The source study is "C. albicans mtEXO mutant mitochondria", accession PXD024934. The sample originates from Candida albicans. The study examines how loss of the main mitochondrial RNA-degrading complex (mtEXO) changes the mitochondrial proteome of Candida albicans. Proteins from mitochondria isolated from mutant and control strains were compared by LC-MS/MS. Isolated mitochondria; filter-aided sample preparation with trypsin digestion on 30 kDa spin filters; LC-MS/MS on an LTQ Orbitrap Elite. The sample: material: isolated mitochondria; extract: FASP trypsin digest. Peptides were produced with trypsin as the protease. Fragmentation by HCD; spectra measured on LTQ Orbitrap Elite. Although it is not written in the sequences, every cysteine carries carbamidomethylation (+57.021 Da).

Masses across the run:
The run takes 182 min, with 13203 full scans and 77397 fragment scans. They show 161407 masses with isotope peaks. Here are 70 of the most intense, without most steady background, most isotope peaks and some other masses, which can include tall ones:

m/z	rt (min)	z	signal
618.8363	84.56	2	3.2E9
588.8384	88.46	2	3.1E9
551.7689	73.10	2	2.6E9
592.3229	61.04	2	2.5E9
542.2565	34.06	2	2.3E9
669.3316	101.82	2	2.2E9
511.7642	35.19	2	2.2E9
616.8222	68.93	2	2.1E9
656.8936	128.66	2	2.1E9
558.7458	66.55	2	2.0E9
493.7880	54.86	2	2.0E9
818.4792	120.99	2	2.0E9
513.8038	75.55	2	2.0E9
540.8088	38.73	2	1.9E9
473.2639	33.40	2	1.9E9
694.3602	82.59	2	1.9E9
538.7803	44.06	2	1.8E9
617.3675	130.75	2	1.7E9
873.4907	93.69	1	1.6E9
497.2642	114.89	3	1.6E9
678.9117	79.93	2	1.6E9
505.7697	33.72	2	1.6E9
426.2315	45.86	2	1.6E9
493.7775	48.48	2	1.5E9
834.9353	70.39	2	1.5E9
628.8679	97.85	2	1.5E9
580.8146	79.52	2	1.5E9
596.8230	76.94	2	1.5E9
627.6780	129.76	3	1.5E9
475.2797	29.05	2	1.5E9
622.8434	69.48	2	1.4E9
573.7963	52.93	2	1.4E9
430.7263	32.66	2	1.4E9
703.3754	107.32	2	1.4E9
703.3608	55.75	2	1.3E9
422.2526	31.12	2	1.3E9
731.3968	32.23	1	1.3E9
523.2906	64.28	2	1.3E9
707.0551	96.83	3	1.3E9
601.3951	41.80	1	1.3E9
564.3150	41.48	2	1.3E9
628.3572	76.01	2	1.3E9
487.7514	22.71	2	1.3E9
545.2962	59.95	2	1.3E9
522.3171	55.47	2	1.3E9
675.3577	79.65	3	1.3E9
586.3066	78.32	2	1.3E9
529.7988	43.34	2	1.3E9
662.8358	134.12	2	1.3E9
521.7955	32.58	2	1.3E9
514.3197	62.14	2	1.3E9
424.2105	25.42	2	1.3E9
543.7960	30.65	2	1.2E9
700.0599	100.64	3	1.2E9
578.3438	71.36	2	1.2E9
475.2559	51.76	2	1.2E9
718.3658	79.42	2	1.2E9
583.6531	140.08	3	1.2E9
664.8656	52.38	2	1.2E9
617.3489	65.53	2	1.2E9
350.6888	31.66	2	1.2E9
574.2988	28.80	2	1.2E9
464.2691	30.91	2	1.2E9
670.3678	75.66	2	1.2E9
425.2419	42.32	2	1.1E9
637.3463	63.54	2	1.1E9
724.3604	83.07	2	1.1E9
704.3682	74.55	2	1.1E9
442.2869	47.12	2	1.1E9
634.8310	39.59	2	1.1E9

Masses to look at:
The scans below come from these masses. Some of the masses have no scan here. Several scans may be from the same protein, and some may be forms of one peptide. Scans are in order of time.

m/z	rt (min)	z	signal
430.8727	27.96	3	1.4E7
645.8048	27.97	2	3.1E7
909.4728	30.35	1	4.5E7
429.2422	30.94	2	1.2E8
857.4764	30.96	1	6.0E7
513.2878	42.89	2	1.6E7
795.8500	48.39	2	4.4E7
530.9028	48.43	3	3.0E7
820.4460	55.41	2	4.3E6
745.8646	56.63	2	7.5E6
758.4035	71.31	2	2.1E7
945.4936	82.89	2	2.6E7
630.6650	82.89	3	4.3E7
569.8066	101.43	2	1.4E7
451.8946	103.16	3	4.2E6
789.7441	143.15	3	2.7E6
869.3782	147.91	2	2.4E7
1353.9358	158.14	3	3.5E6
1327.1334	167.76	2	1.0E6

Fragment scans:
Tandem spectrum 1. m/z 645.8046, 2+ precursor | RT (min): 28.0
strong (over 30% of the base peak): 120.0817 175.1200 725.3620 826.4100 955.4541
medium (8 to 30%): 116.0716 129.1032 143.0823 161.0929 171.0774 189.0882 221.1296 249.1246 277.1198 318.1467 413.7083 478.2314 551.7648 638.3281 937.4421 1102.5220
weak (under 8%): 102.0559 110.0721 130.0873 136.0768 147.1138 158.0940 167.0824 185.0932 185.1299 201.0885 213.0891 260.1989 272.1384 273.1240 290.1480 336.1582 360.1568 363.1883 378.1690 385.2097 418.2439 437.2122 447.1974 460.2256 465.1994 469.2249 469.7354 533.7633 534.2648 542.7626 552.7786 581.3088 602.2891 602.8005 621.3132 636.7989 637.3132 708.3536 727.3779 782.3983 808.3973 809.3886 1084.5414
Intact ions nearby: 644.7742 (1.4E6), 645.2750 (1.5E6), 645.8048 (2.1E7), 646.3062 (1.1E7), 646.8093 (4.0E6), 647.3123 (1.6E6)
Peak identities:
imm E	102.0559
imm F	120.0817
imm Y	136.0768
y1-NH3+	158.0940
a2+	161.0929
b2-H2O+	171.0774
y1+	175.1200
b2+	189.0882
TF-CO internal	221.1296
TF internal	249.1246
y2-H2O+	272.1384
y2-NH3+	273.1240
FE internal	277.1198
y2+	290.1480
b3-H2O+	318.1467
b3+	336.1582
TFE-H2O internal	360.1568
y6++	363.1883
TFE internal	378.1690
y7++	413.7083
y3+	418.2439
b4+	465.1994
y8-H2O++	469.2249
y8++	478.2314
y9-H2O++	542.7626
y9++	551.7648
y4+	581.3088
y10++	602.2891
p-H2O++	636.7989
y5+	638.3281
y6+	725.3620
y7-H2O+	808.3973
y7-NH3+	809.3886
y7+	826.4100
y8-H2O+	937.4421
y8+	955.4541
y9+	1102.5220
Possible identities:
#1 STFETSGYKDR - 99%
Protein: pH-responsive protein 1 (PHR1, P43076)

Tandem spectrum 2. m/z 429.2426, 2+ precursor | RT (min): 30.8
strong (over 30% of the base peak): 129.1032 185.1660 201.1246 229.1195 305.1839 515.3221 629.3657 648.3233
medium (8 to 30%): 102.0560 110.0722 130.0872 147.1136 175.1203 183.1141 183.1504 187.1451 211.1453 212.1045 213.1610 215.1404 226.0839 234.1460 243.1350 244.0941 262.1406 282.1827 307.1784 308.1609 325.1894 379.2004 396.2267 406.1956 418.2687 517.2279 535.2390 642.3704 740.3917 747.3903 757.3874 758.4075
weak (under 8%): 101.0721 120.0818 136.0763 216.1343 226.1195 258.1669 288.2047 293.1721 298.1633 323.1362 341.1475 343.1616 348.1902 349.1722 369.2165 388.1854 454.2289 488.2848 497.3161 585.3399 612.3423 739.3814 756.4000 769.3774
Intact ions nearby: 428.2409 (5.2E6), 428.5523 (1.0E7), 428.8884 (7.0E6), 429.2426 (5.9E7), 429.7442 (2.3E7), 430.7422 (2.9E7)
Peak identities:
imm E	102.0560
y1-H2O+	129.1032
y1-NH3+	130.0872
y1+	147.1136
PI-CO internal	183.1504
a2+	201.1246
PI internal	211.1453
NP internal	212.1045
y2-H2O+	216.1343
EN-H2O internal	226.0839
b2+	229.1195
y2+	234.1460
EN internal	244.0941
y5++	258.1669
PIA internal	282.1827
y3+	305.1839
ENP-H2O internal	323.1362
NPI internal	325.1894
ENP internal	341.1475
b3+	343.1616
PIAS internal	369.2165
NPIA internal	396.2267
y4+	418.2687
ENPI internal	454.2289
y5-H2O+	497.3161
y5+	515.3221
y6-NH3+	612.3423
y6+	629.3657
y7-H2O+	740.3917
y7+	758.4075
Possible identities:
#1 VENPIASK - 99%
Protein: Protein YOP1 (CAALFM_C208160CA, A0A1D8PI76)

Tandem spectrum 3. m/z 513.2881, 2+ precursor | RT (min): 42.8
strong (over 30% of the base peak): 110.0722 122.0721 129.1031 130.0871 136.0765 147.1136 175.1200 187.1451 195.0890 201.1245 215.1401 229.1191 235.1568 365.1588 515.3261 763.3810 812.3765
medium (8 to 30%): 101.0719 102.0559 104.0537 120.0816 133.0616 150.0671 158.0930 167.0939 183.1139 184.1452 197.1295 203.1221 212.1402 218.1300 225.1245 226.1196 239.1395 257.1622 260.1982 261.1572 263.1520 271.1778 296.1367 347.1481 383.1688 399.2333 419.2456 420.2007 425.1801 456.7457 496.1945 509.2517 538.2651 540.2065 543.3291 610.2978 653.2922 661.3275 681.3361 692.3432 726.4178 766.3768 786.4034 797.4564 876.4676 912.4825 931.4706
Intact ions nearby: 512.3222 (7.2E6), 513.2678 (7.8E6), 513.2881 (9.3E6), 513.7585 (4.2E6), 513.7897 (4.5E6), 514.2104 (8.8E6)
Peak identities:
imm E	102.0559
imm H	110.0722
y1-H2O+	129.1031
y1-NH3+	130.0871
y1+	147.1136
a2+	201.1245
b2+	229.1191
y2+	260.1982
ASH internal	296.1367
y7++	399.2333
ASHE internal	425.1801
y8++	456.7457
b6+	653.2922
y6+	726.4178
b7+	766.3768
y7+	797.4564
y8+	912.4825
Possible identities:
#1 LDASHELLK - 99%
Protein: Coatomer subunit epsilon (CAALFM_C500080CA, A0A1D8PMT6)

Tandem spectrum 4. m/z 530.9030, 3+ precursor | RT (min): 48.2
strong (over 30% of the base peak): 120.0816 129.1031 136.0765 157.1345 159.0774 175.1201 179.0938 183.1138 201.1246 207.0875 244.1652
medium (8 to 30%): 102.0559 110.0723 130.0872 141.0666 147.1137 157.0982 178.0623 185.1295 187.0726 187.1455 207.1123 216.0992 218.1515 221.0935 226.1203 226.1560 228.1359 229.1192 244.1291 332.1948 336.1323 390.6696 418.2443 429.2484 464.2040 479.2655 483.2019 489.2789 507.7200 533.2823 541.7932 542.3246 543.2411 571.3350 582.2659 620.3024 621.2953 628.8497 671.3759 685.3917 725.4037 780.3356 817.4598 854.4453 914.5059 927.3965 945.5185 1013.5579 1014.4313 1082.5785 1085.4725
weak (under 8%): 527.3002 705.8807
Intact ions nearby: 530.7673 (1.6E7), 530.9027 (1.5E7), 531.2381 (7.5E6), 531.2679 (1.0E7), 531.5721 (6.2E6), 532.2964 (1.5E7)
Peak identities:
imm E	102.0559
imm F	120.0816
imm Y	136.0765
a2+	159.0774
y1+	175.1201
b2+	187.0726
GVA internal	228.1359
y6++	390.6696
y3+	418.2443
y7++	464.2040
y8++	507.7200
y9++	543.2411
y5+	620.3024
y6+	780.3356
y7+	927.3965
y8+	1014.4313
y9+	1085.4725
Possible identities:
#1 GEYGVASFCSDKDR - 99%
Protein: pH-responsive protein 1 (PHR1, P43076)

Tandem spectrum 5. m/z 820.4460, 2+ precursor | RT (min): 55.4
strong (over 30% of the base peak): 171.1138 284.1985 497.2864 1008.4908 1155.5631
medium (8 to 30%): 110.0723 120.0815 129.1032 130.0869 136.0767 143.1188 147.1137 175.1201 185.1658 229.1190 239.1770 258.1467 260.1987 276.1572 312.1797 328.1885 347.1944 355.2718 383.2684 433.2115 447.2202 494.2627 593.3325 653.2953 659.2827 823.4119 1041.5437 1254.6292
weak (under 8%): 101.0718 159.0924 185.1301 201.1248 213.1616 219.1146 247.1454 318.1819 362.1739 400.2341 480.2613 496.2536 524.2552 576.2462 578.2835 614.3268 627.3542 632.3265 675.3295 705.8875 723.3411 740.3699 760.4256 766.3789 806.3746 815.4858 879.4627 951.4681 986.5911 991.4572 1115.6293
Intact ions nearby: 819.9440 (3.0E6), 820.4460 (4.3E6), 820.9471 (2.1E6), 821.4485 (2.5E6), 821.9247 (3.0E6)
Peak identities:
imm Q	101.0718
imm H	110.0723
y1-H2O+	129.1032
y1-NH3+	130.0869
y1+	147.1137
a2+	201.1248
b2+	229.1190
y2+	260.1987
a5+	496.2536
b5+	524.2552
y5-H2O+	614.3268
y5+	632.3265
b6+	653.2953
y12++	705.8875
y6+	760.4256
b7+	766.3789
b8+	879.4627
y8+	986.5911
y9+	1115.6293
Possible identities:
#1 LDASHELLKEQDLK picked at isotope +1 - 99%
Protein: Coatomer subunit epsilon (CAALFM_C500080CA, A0A1D8PMT6)

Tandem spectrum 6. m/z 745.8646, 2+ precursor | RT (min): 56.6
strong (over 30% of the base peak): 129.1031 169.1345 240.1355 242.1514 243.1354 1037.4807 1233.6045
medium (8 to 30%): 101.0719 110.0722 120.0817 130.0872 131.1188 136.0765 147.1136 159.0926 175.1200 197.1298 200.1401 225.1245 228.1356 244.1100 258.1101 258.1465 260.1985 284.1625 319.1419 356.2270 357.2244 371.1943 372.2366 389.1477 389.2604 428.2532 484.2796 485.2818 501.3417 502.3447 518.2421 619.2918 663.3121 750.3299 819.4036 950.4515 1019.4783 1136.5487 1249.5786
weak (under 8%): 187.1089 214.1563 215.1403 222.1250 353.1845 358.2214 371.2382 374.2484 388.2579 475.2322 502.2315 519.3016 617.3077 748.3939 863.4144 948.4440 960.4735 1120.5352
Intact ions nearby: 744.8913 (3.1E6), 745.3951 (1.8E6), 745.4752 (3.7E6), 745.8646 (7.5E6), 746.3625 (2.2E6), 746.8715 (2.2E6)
Peak identities:
imm Q	101.0719
imm H	110.0722
imm Y	136.0765
a2+	214.1563
b2-NH3+	225.1245
TGV-H2O internal	240.1355
b2+	242.1514
AEG internal	258.1101
TGV internal	258.1465
y2+	319.1419
b3-H2O+	353.1845
b3+	371.1943
y4+	475.2322
y6+	663.3121
y8+	819.4036
y9+	948.4440
y10+	1019.4783
y11+	1120.5352
y12+	1249.5786
Possible identities:
#1 IQETAEGVSTGVHY - 99%
Protein: Protein YOP1 (CAALFM_C208160CA, A0A1D8PI76)

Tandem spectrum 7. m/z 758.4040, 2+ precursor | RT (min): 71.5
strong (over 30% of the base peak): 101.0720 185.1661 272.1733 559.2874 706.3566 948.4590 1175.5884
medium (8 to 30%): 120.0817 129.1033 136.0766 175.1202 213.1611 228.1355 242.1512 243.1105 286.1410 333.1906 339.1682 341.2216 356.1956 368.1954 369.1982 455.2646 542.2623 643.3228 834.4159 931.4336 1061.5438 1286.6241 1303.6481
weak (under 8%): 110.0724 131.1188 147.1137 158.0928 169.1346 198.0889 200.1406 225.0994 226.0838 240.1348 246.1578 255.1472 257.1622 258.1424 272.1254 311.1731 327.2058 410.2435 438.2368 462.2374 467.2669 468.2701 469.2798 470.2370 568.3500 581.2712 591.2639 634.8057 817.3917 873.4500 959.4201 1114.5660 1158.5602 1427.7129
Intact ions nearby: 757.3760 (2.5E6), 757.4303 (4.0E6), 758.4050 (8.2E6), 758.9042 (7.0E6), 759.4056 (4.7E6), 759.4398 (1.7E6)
Peak identities:
imm Q	101.0720
imm F	120.0817
y1-NH3+	158.0928
y1+	175.1202
a2+	185.1661
NL-CO internal	200.1406
b2+	213.1611
NL internal	228.1355
LQ internal	242.1512
QN internal	243.1105
y2+	246.1578
y3+	333.1906
b3+	341.2216
LQN internal	356.1956
b4-NH3+	438.2368
b4+	455.2646
y4+	462.2374
LQNL internal	469.2798
QNLN internal	470.2370
y5-NH3+	542.2623
y5+	559.2874
b5+	568.3500
y11-H2O++	643.3228
y6+	706.3566
y7-NH3+	817.3917
y7+	834.4159
y8-NH3+	931.4336
y8+	948.4590
y9+	1061.5438
y10-NH3+	1158.5602
y10+	1175.5884
y11-NH3+	1286.6241
y11+	1303.6481
Possible identities:
#1 VLQNLNQFPESAR - 99%
Protein: Coatomer subunit epsilon (CAALFM_C500080CA, A0A1D8PMT6)

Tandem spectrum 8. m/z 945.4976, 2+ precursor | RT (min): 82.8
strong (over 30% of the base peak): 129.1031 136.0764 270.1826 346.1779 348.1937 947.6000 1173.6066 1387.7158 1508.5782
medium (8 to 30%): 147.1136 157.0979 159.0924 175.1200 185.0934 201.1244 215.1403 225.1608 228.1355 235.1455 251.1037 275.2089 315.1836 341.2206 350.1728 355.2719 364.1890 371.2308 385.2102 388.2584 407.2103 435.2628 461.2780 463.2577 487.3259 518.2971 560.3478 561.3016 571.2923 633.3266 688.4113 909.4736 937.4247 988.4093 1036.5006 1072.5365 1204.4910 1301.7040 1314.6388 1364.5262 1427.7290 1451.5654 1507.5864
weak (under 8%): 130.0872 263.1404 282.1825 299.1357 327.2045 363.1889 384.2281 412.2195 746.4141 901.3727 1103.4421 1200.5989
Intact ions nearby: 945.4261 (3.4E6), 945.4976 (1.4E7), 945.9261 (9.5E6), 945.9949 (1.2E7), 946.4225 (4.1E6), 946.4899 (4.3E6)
Peak identities:
y1-H2O+	129.1031
y1-NH3+	130.0872
imm Y	136.0764
y1+	147.1136
b2+	201.1244
y2+	275.2089
VLN internal	327.2045
b3-H2O+	346.1779
SYV internal	350.1728
b3+	364.1890
a4+	435.2628
b4+	463.2577
y4+	518.2971
y5+	633.3266
y6+	746.4141
y7+	909.4736
y8+	1072.5365
y9+	1200.5989
y10+	1314.6388
y11+	1427.7290
Possible identities:
#1 LSYVLNQYYLDQDKK - 90%
Protein: pH-responsive protein 1 (PHR1, P43076)
Probable co-eluting peptide: VGLIGSCTNSSYEDMTR (2+), giving b2+ 157.0979, y1+ 175.1200, b3+ 270.1826, y3+ 407.2103, y7+ 901.3727, y8+ 988.4093, y13+ 1507.5864

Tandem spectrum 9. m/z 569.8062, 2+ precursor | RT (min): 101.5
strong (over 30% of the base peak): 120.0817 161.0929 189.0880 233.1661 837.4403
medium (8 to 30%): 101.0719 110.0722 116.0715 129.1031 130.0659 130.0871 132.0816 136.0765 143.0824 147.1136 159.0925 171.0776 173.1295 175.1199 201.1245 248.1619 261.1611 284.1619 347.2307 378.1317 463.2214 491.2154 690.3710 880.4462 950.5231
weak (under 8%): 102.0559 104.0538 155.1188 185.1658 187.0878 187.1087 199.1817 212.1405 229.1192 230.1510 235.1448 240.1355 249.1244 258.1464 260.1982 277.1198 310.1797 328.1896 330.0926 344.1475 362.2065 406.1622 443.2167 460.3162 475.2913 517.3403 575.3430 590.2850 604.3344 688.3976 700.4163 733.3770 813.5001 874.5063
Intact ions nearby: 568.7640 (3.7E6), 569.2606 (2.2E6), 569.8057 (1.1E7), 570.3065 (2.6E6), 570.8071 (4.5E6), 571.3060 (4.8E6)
Peak identities:
imm F	120.0817
y1-H2O+	129.1031
y1-NH3+	130.0871
y1+	147.1136
a2+	161.0929
b2-H2O+	171.0776
SI-CO internal	173.1295
b2+	189.0880
SI internal	201.1245
DI internal	229.1192
y2-H2O+	230.1510
IF-CO internal	233.1661
y2+	248.1619
IF internal	261.1611
b3-H2O+	284.1619
DIV internal	328.1896
DDI internal	344.1475
y3+	347.2307
FDD internal	378.1317
DDIV internal	443.2167
y4+	460.3162
SIFD internal	463.2214
IFDD internal	491.2154
y5+	575.3430
y6+	690.3710
y7+	837.4403
y8+	950.5231
Possible identities:
#1 TSIFDDIVTK - 99%
Protein: Coatomer subunit epsilon (CAALFM_C500080CA, A0A1D8PMT6)

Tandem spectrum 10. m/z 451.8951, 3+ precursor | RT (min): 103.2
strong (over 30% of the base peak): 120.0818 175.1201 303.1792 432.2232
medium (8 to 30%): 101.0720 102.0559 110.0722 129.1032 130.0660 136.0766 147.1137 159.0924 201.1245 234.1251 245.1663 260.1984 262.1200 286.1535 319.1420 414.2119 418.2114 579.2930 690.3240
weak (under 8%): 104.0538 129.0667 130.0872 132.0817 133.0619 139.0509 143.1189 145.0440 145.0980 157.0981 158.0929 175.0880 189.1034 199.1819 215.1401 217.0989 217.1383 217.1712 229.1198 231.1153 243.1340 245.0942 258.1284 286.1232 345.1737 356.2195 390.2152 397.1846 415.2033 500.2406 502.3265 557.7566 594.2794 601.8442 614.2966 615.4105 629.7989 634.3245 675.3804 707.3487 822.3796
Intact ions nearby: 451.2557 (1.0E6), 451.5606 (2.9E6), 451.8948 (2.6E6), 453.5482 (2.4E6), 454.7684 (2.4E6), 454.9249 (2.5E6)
Peak identities:
imm Q	101.0720
imm E	102.0559
imm F	120.0818
GV-CO internal	129.1032
GV internal	157.0981
y1-NH3+	158.0929
y1+	175.1201
LD-CO internal	201.1245
LD internal	229.1198
a2+	234.1251
b2-NH3+	245.0942
b2+	262.1200
y2-NH3+	286.1535
y2+	303.1792
b3+	319.1420
y5-H2O++	345.1737
a4+	390.2152
y3-H2O+	414.2119
b4+	418.2114
y3+	432.2232
y4+	579.2930
y5-NH3+	690.3240
y5+	707.3487
y6+	822.3796
Possible identities:
#1 NFGVLDQFEQR picked at isotope +1 - 99%
Protein: Protein YOP1 (CAALFM_C208160CA, A0A1D8PI76)

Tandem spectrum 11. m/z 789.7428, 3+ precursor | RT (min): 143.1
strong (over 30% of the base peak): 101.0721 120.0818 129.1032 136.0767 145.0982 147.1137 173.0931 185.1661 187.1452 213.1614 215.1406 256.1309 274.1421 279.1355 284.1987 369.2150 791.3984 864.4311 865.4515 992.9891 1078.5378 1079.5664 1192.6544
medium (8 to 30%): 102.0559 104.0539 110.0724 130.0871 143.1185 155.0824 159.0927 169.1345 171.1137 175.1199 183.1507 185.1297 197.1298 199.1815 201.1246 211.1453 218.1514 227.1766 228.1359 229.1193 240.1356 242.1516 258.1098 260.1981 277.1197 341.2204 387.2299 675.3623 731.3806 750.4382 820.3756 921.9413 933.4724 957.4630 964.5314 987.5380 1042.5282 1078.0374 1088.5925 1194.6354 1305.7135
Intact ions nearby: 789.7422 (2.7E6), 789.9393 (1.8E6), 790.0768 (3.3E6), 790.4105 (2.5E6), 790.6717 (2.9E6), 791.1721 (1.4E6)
Peak identities: none made
Possible identities: none found

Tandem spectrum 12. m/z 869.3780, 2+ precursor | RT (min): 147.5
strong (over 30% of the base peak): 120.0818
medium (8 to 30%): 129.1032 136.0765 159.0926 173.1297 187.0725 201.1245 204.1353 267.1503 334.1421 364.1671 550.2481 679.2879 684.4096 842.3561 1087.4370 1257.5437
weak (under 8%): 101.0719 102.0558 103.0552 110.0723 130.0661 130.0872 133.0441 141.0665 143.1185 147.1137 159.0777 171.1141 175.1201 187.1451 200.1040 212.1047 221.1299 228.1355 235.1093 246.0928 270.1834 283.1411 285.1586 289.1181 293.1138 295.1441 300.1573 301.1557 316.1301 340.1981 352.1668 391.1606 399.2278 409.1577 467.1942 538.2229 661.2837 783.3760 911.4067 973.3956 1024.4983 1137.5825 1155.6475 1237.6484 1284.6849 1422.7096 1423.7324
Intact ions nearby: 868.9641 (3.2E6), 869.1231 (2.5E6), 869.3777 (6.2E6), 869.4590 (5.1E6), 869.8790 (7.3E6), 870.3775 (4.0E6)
Peak identities:
imm E	102.0558
imm F	120.0818
y1-H2O+	129.1032
y1-NH3+	130.0872
imm C(cam)	133.0441
imm Y	136.0765
GI-CO internal	143.1185
y1+	147.1137
a2+	159.0777
imm W	159.0926
GI internal	171.1141
b2+	187.0725
y2+	204.1353
IN internal	228.1355
NM internal	246.0928
FF-CO internal	267.1503
GIN internal	285.1586
YE internal	293.1138
FF internal	295.1441
b3-H2O+	316.1301
b3+	334.1421
FFG internal	352.1668
y3+	364.1671
NMY internal	409.1577
DFFG internal	467.1942
y4+	550.2481
y5-H2O+	661.2837
y5+	679.2879
y6+	842.3561
y7+	973.3956
y8+	1087.4370
y10+	1257.5437
Possible identities:
#1 ADFFGINMYEWCGK - 99%
Protein: pH-responsive protein 1 (PHR1, P43076)

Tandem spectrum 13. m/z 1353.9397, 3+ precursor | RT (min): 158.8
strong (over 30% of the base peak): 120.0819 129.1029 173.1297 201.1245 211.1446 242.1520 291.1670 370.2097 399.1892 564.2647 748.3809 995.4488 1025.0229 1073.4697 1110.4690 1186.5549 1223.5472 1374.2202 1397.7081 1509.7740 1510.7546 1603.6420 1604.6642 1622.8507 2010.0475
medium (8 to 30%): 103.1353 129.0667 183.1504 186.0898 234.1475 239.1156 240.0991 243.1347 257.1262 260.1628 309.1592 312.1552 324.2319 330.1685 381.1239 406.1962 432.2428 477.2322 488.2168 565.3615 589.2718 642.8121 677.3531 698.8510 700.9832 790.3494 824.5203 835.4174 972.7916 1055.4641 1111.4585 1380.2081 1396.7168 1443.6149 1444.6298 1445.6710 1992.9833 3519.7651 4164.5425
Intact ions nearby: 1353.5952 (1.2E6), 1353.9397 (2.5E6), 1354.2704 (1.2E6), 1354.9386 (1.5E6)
Peak identities:
imm F	120.0819
y1-H2O+	129.1029
a2+	173.1297
b2+	201.1245
y2+	234.1475
y5++	239.1156
y3+	291.1670
b3-H2O+	312.1552
b3+	330.1685
CGY internal	381.1239
y4+	406.1962
y5+	477.2322
ECVV internal	488.2168
y6+	564.2647
b5+	589.2718
y7+	677.3531
y8+	748.3809
y9+	835.4174
y10+	995.4488
y11+	1110.4690
y12+	1223.5472
y14+	1443.6149
y14+ M+1	1444.6298
y15+	1603.6420
Possible identities:
#1 SLECVVADDVDKEDYGDLFGQVCGYIDCSAISADGSK picked at isotope +2 - 90%
Protein: pH-responsive protein 1 (PHR1, P43076)

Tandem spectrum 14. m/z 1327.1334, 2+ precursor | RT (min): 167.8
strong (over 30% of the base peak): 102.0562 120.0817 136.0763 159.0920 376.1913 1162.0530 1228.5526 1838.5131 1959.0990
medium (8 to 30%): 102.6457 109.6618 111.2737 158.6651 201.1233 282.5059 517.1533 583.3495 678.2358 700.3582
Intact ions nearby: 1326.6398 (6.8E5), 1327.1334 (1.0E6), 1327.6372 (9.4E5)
Peak identities: none made
Possible identities: no peptide assigned

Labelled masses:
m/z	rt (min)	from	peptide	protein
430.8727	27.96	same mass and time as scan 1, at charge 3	STFETSGYKDR	PHR1
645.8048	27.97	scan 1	STFETSGYKDR	PHR1
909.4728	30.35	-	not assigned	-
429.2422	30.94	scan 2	VENPIASK	Protein YOP1 (A0A1D8PI76)
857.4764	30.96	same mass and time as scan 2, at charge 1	VENPIASK	Protein YOP1 (A0A1D8PI76)
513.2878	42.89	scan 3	LDASHELLK	Coatomer subunit epsilon (A0A1D8PMT6)
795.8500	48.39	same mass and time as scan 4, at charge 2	GEYGVASFCSDKDR	PHR1
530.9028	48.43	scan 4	GEYGVASFCSDKDR	PHR1
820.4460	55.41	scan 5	LDASHELLKEQDLK picked at isotope +1	Coatomer subunit epsilon (A0A1D8PMT6)
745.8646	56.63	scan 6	IQETAEGVSTGVHY	Protein YOP1 (A0A1D8PI76)
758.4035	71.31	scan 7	VLQNLNQFPESAR	Coatomer subunit epsilon (A0A1D8PMT6)
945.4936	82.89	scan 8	LSYVLNQYYLDQDKK	PHR1
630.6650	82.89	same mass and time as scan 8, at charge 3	LSYVLNQYYLDQDKK	PHR1
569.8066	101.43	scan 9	TSIFDDIVTK	Coatomer subunit epsilon (A0A1D8PMT6)
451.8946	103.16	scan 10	NFGVLDQFEQR picked at isotope +1	Protein YOP1 (A0A1D8PI76)
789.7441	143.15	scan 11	not assigned	-
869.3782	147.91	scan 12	ADFFGINMYEWCGK	PHR1
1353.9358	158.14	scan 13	SLECVVADDVDKEDYGDLFGQVCGYIDCSAISADGSK picked at isotope +2	PHR1
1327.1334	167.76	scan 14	not assigned	-

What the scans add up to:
- Scans 1, 4, 8, 12 and 13: 5 peptides of pH-responsive protein 1 (PHR1, P43076). These scans cover residues 231-255 and 387-452 of its 548 residues.
- Scans 2, 6 and 10: 3 peptides of Protein YOP1 (CAALFM_C208160CA, A0A1D8PI76). These scans cover residues 21-31 and 152-173 of its 173 residues.
- Scans 3, 5, 7 and 9: 4 peptides of Coatomer subunit epsilon (CAALFM_C500080CA, A0A1D8PMT6). These scans cover residues 165-177 and 285-308 of its 311 residues.